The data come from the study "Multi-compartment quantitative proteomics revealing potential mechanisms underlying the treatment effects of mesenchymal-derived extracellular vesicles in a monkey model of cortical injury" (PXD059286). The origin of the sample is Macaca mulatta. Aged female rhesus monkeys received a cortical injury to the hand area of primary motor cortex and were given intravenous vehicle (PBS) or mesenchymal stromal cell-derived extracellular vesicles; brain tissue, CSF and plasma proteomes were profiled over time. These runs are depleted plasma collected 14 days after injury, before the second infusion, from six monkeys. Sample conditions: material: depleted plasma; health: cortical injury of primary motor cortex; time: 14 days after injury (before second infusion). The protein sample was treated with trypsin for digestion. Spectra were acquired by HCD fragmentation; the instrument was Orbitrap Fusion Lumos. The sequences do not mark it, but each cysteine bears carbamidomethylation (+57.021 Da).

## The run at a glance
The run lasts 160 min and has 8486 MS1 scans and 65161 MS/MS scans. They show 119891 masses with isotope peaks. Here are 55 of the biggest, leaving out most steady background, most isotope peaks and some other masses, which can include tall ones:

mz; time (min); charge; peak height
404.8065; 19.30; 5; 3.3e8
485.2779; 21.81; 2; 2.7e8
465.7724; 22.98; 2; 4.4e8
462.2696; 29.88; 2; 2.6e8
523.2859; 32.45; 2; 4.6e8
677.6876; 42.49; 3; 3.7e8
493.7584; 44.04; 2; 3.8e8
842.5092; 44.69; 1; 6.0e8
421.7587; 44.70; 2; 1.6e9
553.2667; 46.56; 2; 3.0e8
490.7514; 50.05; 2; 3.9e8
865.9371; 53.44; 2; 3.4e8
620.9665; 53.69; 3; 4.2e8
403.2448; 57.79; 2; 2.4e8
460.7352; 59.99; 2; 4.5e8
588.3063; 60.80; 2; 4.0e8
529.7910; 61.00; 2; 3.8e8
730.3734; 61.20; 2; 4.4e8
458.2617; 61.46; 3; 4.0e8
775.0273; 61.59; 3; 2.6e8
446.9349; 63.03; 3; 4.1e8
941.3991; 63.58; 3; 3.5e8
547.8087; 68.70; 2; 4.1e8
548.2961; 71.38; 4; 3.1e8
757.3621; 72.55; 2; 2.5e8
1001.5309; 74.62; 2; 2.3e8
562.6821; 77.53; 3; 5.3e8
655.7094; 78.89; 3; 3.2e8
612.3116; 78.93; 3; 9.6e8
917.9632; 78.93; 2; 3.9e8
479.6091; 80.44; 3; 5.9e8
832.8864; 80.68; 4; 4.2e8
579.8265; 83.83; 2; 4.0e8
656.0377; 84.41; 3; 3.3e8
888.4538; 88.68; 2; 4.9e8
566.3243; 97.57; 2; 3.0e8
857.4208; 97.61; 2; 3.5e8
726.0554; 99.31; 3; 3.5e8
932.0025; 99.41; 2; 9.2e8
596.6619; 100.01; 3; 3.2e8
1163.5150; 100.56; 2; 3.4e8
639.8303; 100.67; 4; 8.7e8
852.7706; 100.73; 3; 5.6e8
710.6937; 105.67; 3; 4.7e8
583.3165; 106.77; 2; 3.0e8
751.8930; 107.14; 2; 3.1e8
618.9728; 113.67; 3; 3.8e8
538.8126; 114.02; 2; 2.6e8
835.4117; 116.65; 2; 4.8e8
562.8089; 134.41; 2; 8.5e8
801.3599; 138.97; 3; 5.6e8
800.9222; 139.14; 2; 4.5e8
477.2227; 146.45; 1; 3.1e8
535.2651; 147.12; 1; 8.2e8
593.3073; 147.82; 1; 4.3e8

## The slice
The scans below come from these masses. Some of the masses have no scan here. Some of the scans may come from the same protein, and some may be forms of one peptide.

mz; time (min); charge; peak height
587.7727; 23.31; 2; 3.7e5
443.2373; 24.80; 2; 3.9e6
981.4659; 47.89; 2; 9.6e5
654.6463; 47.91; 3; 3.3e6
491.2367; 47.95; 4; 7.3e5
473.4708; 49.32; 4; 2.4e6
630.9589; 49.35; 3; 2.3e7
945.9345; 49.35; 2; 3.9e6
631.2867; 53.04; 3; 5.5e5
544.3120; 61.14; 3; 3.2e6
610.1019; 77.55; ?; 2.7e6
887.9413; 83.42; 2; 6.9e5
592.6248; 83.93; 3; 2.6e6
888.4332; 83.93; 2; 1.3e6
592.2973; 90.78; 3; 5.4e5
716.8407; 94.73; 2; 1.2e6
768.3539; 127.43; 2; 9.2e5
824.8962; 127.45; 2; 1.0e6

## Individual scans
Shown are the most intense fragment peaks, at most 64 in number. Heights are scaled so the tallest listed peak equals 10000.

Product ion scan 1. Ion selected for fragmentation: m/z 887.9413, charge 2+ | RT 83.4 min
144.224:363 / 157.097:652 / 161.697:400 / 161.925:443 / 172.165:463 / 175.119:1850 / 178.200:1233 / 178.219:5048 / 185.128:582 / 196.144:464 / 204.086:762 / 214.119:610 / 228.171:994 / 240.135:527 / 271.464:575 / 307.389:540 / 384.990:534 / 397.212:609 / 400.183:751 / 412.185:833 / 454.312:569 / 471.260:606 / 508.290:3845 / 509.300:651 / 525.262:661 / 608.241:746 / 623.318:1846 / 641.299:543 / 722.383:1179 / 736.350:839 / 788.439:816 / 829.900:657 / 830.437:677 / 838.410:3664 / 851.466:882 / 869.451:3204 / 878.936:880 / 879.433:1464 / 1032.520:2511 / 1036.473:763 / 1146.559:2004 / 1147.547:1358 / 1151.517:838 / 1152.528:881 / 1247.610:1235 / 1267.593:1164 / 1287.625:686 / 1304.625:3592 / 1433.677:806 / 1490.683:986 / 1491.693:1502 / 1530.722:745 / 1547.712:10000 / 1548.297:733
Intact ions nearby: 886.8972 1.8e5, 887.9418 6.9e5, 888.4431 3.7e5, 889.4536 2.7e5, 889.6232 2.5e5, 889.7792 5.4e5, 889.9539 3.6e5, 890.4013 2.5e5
Explained peaks: 175.119 (y1 +R); 508.290 (y4 +FSV); 623.318 (y5 +D); 722.383 (y6 +V); 869.451 (y7 +F); 1032.520 (y8 +Y); 1146.559 (y9 +N); 1247.610 (y10 +T); 1304.625 (y11 +G); 1433.677 (y12 +E); 1490.683 (y13 +G); 1547.712 (y14 +G); 838.410 (y15++ +K); 228.171 (b2 +VK); 471.260 (b5 +GGE); 1267.593 (b12); 1287.625 (y11-NH3); 829.900 (y15-NH3++); 1036.473 (b10-NH3); 878.936 (precursor-H2O++); 879.433 (precursor-NH3++); 1491.693 (y13 M+1)
Candidates, best first: {"VKGGEGTNYFVDFSVR": "high, 99%"}
Source protein: Histidine-rich glycoprotein (EGK_11809, G7MJ28)

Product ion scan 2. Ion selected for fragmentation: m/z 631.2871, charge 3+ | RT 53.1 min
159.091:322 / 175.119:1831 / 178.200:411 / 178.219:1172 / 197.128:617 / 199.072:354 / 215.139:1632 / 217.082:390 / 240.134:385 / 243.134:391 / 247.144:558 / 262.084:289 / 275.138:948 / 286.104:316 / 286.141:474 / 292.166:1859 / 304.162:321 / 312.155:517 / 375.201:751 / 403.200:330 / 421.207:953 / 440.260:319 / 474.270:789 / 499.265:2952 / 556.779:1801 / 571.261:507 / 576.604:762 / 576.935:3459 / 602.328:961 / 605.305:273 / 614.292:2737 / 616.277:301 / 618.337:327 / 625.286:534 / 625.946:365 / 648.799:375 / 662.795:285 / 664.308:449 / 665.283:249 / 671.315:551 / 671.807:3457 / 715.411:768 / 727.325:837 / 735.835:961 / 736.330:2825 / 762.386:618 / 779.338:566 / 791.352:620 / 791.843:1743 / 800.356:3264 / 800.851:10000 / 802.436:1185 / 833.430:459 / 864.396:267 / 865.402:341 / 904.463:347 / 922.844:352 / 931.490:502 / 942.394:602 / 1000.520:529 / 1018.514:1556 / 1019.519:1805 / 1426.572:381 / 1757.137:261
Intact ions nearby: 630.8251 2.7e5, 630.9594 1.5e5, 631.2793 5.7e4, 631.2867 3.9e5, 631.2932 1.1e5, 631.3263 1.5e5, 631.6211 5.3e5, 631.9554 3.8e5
Explained peaks: 175.119 (y1 +R); 499.265 (y8++); 556.779 (y9++ +D); 614.292 (y10++ +D); 671.807 (y11++ +N(+0.98)); 736.330 (y12++ +E); 800.851 (y13++ +E); 576.935 (y14+++ +K); 292.166 (b2 +YK); 421.207 (b3 +E); 665.283 (b5 +EN(+0.98)); 762.386 (y6-NH3); 833.430 (y7-NH3); 662.795 (y11-H2O++); 727.325 (y12-H2O++); 791.843 (y13-H2O++); 275.138 (b2-NH3); 403.200 (b3-H2O); 625.286 (precursor-H2O+++)
Candidates, best first: {"YKEEN(+0.98)DDFASFRVDR": "high, 98%"}
Source protein: Histidine-rich glycoprotein (EGK_11809, G7MJ28)

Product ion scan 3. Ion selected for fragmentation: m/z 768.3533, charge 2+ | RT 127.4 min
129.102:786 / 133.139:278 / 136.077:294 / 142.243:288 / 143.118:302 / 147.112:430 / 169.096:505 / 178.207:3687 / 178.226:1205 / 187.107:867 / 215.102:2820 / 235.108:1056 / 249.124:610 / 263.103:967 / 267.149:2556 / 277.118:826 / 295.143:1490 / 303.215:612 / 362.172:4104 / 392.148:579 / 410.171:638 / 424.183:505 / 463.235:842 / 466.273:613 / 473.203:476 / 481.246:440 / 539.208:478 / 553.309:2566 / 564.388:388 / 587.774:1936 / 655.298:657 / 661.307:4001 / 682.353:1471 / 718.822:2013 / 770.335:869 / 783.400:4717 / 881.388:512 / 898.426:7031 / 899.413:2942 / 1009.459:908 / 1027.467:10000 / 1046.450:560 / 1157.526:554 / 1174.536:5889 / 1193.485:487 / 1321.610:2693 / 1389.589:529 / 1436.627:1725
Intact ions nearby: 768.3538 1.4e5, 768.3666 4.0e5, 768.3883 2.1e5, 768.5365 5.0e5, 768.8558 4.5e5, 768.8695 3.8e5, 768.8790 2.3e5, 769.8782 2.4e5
Explained peaks: 147.112 (y1 +K); 303.215 (y2 +R); 466.273 (y3 +Y); 553.309 (y4 +S); 682.353 (y5 +E); 783.400 (y6 +T); 898.426 (y7 +D); 1027.467 (y8 +E); 1174.536 (y9 +F); 587.774 (y9++); 1321.610 (y10 +F); 661.307 (y10++); 1436.627 (y11 +D); 718.822 (y11++); 215.102 (b2 +VD); 362.172 (b3 +F); 1389.589 (b11); 129.102 (y1-H2O); 881.388 (y7-NH3); 1009.459 (y8-H2O); 1157.526 (y9-NH3); 187.107 (a2); 235.108 (int(DF-CO)); 249.124 (int(FE-CO)); 263.103 (int(DF)); 267.149 (int(FF-CO)); 277.118 (int(FE)); 295.143 (int(FF)); 392.148 (int(FED)); 410.171 (int(DFF)); 424.183 (int(FFE)); 136.077 (immonium Y)
Candidates, best first: {"VDFFEDTESYRK": "high, 99%"}
Source protein: Histidine-rich glycoprotein (EGK_11809, G7MJ28)

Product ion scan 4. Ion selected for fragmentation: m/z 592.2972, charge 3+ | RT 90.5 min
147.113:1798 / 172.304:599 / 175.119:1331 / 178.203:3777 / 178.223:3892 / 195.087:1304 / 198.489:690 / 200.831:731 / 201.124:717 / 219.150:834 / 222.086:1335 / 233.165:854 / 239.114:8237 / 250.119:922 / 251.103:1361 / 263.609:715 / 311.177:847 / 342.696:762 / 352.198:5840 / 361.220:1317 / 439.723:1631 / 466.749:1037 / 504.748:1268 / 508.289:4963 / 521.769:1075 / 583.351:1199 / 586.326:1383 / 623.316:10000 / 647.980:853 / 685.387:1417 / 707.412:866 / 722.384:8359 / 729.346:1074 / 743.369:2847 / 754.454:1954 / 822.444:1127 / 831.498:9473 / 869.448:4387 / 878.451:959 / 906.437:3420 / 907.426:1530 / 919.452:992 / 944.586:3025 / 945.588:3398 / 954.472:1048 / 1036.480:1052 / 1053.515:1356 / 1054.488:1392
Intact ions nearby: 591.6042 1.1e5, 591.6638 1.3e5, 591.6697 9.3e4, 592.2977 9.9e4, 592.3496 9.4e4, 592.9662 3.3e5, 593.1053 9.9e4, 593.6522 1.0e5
The same neutral mass as scan 1, in a different charge state, but 7 min later. Recurring here: that scan's y1, y4, y5, y6 and y7.
Explained peaks: 175.119 (y1 +R); 361.220 (y3 +SV); 508.289 (y4 +F); 623.316 (y5 +D); 722.384 (y6 +V); 869.448 (y7 +F); 743.369 (b8); 906.437 (b9 +Y); 1036.480 (b10-NH3)
Candidates, best first: {"VKGGEGTNYFVDFSVR": "fairly high, 90%"}
Source protein: Histidine-rich glycoprotein (EGK_11809, G7MJ28)

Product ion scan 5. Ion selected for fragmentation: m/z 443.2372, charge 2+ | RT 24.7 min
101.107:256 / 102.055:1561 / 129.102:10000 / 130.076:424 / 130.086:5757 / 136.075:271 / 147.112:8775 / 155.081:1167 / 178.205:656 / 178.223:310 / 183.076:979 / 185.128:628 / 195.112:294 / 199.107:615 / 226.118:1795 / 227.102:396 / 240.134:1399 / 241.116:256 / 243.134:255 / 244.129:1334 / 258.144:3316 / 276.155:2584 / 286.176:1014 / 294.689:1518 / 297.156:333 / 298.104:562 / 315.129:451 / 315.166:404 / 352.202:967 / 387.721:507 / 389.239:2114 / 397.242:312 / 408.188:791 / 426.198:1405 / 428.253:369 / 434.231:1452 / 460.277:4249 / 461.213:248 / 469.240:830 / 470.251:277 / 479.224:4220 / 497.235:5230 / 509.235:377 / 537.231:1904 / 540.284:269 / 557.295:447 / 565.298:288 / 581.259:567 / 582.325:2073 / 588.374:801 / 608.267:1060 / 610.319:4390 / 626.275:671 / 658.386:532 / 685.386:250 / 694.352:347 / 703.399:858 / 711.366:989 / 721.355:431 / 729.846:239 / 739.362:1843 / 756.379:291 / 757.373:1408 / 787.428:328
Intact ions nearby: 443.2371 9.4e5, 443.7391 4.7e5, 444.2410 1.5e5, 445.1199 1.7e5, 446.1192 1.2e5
Explained peaks: 147.112 (y1 +K); 276.155 (y2 +E); 389.239 (y3 +L); 460.277 (y4 +A); 588.374 (y5 +K); 294.689 (y5++); 703.399 (y6 +D); 352.202 (y6++); 387.721 (y7++ +A); 183.076 (b2 +(-17.03)-QA); 298.104 (b3 +D); 426.198 (b4 +K); 497.235 (b5 +A); 610.319 (b6 +L); 739.362 (b7 +E); 129.102 (y1-H2O); 130.086 (y1-NH3); 258.144 (y2-H2O); 286.176 (y5-NH3++); 685.386 (y6-H2O); 408.188 (b4-H2O); 479.224 (b5-H2O); 721.355 (b7-H2O); 155.081 (a2); 469.240 (a5); 582.325 (a6); 711.366 (a7); 434.231 (precursor-H2O++); 185.128 (int(AL)); 243.134 (int(LE)); 244.129 (int(DK)); 315.166 (int(ADK)); 428.253 (int(DKAL)); 101.107 (immonium K); 102.055 (immonium E)
Candidates, best first: {"(-17.03)-QADKALEK": "high, 99%"}
Source protein: Histidine-rich glycoprotein (EGK_11809, G7MJ28)

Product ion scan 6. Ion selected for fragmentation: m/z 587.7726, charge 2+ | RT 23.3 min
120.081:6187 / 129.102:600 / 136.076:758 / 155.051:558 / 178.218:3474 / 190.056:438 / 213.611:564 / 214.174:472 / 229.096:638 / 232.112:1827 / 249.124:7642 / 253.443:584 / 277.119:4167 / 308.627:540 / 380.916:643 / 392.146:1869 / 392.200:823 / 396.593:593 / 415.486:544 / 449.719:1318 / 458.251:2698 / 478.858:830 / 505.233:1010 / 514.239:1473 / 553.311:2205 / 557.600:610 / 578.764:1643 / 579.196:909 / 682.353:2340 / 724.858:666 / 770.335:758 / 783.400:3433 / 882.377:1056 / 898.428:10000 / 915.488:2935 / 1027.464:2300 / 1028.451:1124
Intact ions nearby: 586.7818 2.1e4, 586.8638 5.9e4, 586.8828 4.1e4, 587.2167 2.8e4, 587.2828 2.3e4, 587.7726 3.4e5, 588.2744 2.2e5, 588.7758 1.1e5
Compared with scan 3, the neutral mass is about 361.16 Da lighter. The peaks in common include that scan's y4, y5, y6, y7 and y8.
Explained peaks: 553.311 (y4); 682.353 (y5 +E); 783.400 (y6 +T); 392.200 (y6++); 898.428 (y7 +D); 449.719 (y7++); 1027.464 (y8 +E); 514.239 (y8++); 277.119 (b2 +FE); 392.146 (b3 +D); 129.102 (y1-H2O); 505.233 (y8-H2O++); 249.124 (a2); 578.764 (precursor-H2O++); 120.081 (immonium F); 136.076 (immonium Y)
Candidates, best first: {"FEDTESYRK": "high, 99%"}
Source protein: Histidine-rich glycoprotein (EGK_11809, G7MJ28)

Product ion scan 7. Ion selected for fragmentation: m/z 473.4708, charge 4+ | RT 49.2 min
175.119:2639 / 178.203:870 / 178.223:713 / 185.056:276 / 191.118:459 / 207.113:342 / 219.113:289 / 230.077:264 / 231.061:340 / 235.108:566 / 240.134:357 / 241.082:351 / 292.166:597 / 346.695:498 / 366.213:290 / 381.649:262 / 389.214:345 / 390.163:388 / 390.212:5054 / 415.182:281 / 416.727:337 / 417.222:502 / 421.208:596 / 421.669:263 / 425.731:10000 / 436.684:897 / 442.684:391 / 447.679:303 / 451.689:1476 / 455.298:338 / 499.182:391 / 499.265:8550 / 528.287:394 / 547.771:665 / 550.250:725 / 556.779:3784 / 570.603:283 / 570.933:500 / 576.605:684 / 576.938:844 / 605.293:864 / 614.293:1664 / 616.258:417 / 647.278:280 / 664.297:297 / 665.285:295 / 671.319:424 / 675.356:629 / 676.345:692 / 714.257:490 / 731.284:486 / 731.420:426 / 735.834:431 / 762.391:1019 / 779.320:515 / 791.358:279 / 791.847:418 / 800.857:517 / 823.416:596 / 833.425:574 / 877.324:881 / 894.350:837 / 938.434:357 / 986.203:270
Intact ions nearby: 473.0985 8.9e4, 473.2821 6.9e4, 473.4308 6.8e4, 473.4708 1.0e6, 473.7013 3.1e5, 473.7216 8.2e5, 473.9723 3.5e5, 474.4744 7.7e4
Against scan 2, the neutral mass is about 0.99 Da lighter. Recurring here: that scan's b2, b3, y1, y8++, y9++ and y10++. Moved by the same mass, divided by the ion's charge: scan 2's b5 to 664.297, y11++ to 671.319, y12++ to 735.834, y14+++ to 576.605.
Explained peaks: 175.119 (y1 +R); 389.214 (y3 +VD); 346.695 (y5++ +FR); 390.212 (y6++ +S); 425.731 (y7++ +A); 499.265 (y8++ +F); 556.779 (y9++ +D); 614.293 (y10++ +D); 671.319 (y11++ +N); 735.834 (y12++ +E); 576.605 (y14+++ +KE); 292.166 (b2 +YK); 421.208 (b3 +E); 550.250 (b4 +E); 664.297 (b5 +N); 779.320 (b6 +D); 390.163 (b6++); 894.350 (b7 +D); 447.679 (b7++); 528.287 (y4-NH3); 675.356 (y5-NH3); 762.391 (y6-NH3); 833.425 (y7-NH3); 416.727 (y7-H2O++); 417.222 (y7-NH3++); 547.771 (y9-H2O++); 605.293 (y10-H2O++); 791.358 (y13-H2O++); 791.847 (y13-NH3++); 381.649 (b6-NH3++); 877.324 (b7-NH3); 191.118 (int(FA-CO)); 207.113 (int(SF-CO)); 219.113 (int(FA)); 230.077 (int(ND)); 231.061 (int(DD)); 235.108 (int(SF)); 576.938 (y14+++ M+1)
Candidates, best first: {"YKEENDDFASFRVDR": "high, 99%"}
Source protein: Histidine-rich glycoprotein (EGK_11809, G7MJ28)

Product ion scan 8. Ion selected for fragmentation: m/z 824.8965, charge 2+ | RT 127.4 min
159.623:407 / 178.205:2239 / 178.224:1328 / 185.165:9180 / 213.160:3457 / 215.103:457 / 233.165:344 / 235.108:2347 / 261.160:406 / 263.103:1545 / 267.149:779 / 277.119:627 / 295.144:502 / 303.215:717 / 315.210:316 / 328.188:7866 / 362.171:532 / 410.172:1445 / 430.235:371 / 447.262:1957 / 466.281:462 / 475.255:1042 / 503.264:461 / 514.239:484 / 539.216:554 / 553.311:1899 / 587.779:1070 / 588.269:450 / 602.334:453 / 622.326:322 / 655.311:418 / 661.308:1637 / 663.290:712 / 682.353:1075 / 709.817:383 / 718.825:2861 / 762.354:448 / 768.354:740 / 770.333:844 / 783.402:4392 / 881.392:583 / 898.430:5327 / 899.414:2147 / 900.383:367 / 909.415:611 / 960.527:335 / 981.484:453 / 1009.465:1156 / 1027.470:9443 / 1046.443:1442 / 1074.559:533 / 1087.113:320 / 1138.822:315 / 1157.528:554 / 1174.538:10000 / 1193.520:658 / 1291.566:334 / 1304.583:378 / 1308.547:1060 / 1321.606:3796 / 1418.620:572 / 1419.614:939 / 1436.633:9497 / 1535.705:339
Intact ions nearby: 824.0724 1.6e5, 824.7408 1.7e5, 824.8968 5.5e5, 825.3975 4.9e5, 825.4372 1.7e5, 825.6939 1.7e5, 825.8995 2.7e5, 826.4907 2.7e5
Against scan 3, this peptide measures about 113.09 Da heavier. The two peak together, so the shorter may have broken off the longer in the ion source. Recurring here: scan 3's y7, y8, y9, y9++, y10, y10++, y11 and y11++. Moved by the same mass: scan 3's b2 to 328.188 (b3 here), b3 to 475.255 (b4 here).
Explained peaks: 303.215 (y2 +RK); 466.281 (y3 +Y); 553.311 (y4 +S); 682.353 (y5 +E); 783.402 (y6 +T); 898.430 (y7 +D); 1027.470 (y8 +E); 514.239 (y8++); 1174.538 (y9 +F); 587.779 (y9++); 1321.606 (y10 +F); 661.308 (y10++); 1436.633 (y11 +D); 718.825 (y11++); 1535.705 (y12 +V); 768.354 (y12++); 213.160 (b2 +LV); 328.188 (b3 +D); 475.255 (b4 +F); 622.326 (b5 +F); 1009.465 (y8-H2O); 1304.583 (y10-NH3); 1418.620 (y11-H2O); 1419.614 (y11-NH3); 709.817 (y11-H2O++); 185.165 (a2); 447.262 (a4); 215.103 (int(VD)); 235.108 (int(DF-CO)); 263.103 (int(DF)); 267.149 (int(FF-CO)); 277.119 (int(FE)); 295.144 (int(FF)); 362.171 (int(VDF)); 410.172 (int(DFF)); 539.216 (int(DFFE))
Candidates, best first: {"LVDFFEDTESYRK": "high, 99%"}
Source protein: Histidine-rich glycoprotein (EGK_11809, G7MJ28)

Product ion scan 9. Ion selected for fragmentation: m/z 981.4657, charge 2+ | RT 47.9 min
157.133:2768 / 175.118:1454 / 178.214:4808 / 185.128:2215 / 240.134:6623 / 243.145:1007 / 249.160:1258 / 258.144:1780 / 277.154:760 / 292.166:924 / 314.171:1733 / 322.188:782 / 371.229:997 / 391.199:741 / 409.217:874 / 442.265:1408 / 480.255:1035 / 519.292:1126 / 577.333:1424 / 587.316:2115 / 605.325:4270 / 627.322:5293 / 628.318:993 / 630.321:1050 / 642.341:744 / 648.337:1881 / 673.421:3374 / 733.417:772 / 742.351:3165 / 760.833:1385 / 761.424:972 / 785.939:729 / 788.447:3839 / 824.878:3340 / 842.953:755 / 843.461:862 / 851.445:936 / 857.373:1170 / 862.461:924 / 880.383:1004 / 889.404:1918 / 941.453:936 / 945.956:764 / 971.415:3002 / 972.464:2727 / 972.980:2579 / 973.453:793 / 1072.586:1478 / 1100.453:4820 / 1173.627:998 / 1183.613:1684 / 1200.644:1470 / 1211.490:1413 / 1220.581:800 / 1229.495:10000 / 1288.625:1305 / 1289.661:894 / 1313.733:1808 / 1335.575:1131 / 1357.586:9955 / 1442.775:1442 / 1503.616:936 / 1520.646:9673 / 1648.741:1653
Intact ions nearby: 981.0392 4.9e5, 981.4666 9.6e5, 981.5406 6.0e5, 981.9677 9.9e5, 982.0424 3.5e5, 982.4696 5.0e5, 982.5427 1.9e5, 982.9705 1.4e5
Explained peaks: 175.118 (y1 +R); 322.188 (y2 +F); 409.217 (y3 +S); 480.255 (y4 +A); 627.322 (y5 +F); 742.351 (y6 +D); 857.373 (y7 +D); 971.415 (y8 +N); 1100.453 (y9 +E); 1229.495 (y10 +E); 1357.586 (y11 +K); 1520.646 (y12 +Y); 760.833 (y12++); 1648.741 (y13 +K); 824.878 (y13++); 889.404 (y14++ +E); 945.956 (y15++ +L); 185.128 (b2 +AL); 314.171 (b3 +E); 442.265 (b4 +K); 605.325 (b5 +Y); 733.417 (b6 +K); 862.461 (b7 +E); 1220.581 (b10 +END); 1335.575 (b11 +D); 391.199 (y3-H2O); 1211.490 (y10-H2O); 1503.616 (y12-NH3); 880.383 (y14-H2O++); 587.316 (b5-H2O); 157.133 (a2); 577.333 (a5); 972.464 (precursor-H2O++); 240.134 (int(EK-H2O)); 258.144 (int(EK)); 292.166 (int(KY)); 371.229 (int(LEK))
Candidates, best first: {"ALEKYKEENDDFASFR": "high, 99%"}
Source protein: Histidine-rich glycoprotein (EGK_11809, G7MJ28)

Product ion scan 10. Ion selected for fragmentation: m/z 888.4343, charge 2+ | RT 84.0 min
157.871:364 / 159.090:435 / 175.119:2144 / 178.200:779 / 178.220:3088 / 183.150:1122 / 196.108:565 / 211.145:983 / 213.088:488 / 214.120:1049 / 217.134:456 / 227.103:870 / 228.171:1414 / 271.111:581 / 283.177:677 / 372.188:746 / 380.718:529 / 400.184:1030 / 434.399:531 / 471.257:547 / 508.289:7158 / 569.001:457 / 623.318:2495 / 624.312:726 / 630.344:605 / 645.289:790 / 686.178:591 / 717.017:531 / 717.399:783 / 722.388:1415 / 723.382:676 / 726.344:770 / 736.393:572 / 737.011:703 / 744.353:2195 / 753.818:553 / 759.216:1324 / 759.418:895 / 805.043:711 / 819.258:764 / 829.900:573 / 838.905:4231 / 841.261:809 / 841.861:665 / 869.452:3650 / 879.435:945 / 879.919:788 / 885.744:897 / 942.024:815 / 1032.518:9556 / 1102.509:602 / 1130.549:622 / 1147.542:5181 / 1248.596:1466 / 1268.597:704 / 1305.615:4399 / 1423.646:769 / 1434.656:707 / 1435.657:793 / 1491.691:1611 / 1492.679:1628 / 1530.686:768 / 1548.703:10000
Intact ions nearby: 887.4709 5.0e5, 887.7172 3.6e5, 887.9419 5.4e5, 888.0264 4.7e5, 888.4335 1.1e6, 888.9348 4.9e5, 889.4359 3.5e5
Relative to scan 4, the neutral mass is about 0.98 Da heavier. The peaks in common include that scan's y1, y4, y5, y6 and y7. Moved by the same mass: that scan's b8 to 744.353.
Explained peaks: 175.119 (y1 +R); 508.289 (y4 +FSV); 623.318 (y5 +D); 722.388 (y6 +V); 869.452 (y7 +F); 1032.518 (y8 +Y); 1147.542 (y9 +N(+0.98)); 1248.596 (y10 +T); 1305.615 (y11 +G); 1434.656 (y12 +E); 1491.691 (y13 +G); 1548.703 (y14 +G); 838.905 (y15++ +K); 228.171 (b2 +VK); 471.257 (b5 +GGE); 744.353 (b8 +GTN(+0.98)); 1268.597 (b12); 1530.686 (y14-H2O); 829.900 (y15-H2O++); 211.145 (b2-NH3); 726.344 (b8-H2O); 879.435 (precursor-H2O++); 879.919 (precursor-NH3++); 372.188 (int(KGGE)); 1435.657 (y12 M+1)
Candidates, best first: {"VKGGEGTN(+0.98)YFVDFSVR": "high, 99%"}
Source protein: Histidine-rich glycoprotein (EGK_11809, G7MJ28)

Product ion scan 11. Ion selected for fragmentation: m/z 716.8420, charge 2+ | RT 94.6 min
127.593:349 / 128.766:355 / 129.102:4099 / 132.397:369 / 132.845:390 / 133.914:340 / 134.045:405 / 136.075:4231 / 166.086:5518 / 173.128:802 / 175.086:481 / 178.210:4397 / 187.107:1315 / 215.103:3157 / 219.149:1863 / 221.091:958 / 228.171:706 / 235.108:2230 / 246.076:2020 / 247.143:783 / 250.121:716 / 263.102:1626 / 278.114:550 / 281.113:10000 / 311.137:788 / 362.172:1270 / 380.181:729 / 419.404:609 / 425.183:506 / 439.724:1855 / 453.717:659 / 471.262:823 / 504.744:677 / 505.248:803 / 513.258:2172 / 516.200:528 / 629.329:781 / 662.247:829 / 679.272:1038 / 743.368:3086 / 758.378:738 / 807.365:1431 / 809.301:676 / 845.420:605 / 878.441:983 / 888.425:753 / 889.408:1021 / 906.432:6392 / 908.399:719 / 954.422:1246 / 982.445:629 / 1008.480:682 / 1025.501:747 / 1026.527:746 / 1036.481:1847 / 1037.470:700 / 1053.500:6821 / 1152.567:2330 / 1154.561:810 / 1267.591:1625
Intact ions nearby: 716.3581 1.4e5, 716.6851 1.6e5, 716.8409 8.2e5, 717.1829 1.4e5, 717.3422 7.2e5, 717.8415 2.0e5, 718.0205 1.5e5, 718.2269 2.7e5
Against scan 1, this peptide measures about 342.20 Da lighter. Shared peaks include scan 1's b2 and b12. Shifted by that mass: scan 1's y4 to 166.086 (y1 here), y5 to 281.113 (y2 here), y6 to 380.181 (y3 here).
Explained peaks: 166.086 (y1 +F); 281.113 (y2 +D); 380.181 (y3 +V); 228.171 (b2 +VK); 629.329 (b7); 743.368 (b8 +N); 906.432 (b9 +Y); 453.717 (b9++); 1053.500 (b10 +F); 1152.567 (b11 +V); 1267.591 (b12 +D); 263.102 (y2-H2O); 362.172 (y3-H2O); 888.425 (b9-H2O); 889.408 (b9-NH3); 1036.481 (b10-NH3); 878.441 (a9); 1025.501 (a10); 187.107 (int(VD-CO)); 215.103 (int(VD)); 219.149 (int(FV-CO)); 247.143 (int(FV)); 250.121 (int(NY-CO)); 278.114 (int(NY)); 311.137 (int(YF)); 425.183 (int(NYF)); 136.075 (immonium Y)
Candidates, best first: {"VKGGEGTNYFVDF": "high, 99%"}
Source protein: Histidine-rich glycoprotein (EGK_11809, G7MJ28)

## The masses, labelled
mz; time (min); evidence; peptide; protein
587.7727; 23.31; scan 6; FEDTESYRK; Histidine-rich glycoprotein (G7MJ28)
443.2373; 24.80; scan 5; (-17.03)-QADKALEK; Histidine-rich glycoprotein (G7MJ28)
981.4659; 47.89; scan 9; ALEKYKEENDDFASFR; Histidine-rich glycoprotein (G7MJ28)
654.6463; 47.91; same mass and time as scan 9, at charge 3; ALEKYKEENDDFASFR; Histidine-rich glycoprotein (G7MJ28)
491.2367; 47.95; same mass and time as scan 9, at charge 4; ALEKYKEENDDFASFR; Histidine-rich glycoprotein (G7MJ28)
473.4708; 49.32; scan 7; YKEENDDFASFRVDR; Histidine-rich glycoprotein (G7MJ28)
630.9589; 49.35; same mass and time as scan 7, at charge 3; YKEENDDFASFRVDR; Histidine-rich glycoprotein (G7MJ28)
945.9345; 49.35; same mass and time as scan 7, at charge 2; YKEENDDFASFRVDR; Histidine-rich glycoprotein (G7MJ28)
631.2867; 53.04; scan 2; YKEEN(+0.98)DDFASFRVDR; Histidine-rich glycoprotein (G7MJ28)
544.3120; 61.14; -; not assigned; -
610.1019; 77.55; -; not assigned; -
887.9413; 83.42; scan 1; VKGGEGTNYFVDFSVR; Histidine-rich glycoprotein (G7MJ28)
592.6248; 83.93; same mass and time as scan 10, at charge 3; VKGGEGTN(+0.98)YFVDFSVR; Histidine-rich glycoprotein (G7MJ28)
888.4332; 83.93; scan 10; VKGGEGTN(+0.98)YFVDFSVR; Histidine-rich glycoprotein (G7MJ28)
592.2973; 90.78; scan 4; VKGGEGTNYFVDFSVR; Histidine-rich glycoprotein (G7MJ28)
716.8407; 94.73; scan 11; VKGGEGTNYFVDF; Histidine-rich glycoprotein (G7MJ28)
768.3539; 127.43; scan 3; VDFFEDTESYRK; Histidine-rich glycoprotein (G7MJ28)
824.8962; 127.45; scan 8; LVDFFEDTESYRK; Histidine-rich glycoprotein (G7MJ28)

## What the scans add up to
- Scans 1, 2, 3, 4, 5, 6, 7, 8, 9, 10 and 11: 8 peptides of Histidine-rich glycoprotein (EGK_11809, G7MJ28). These scans cover residues 144-179 and 186-201 of its 520 residues.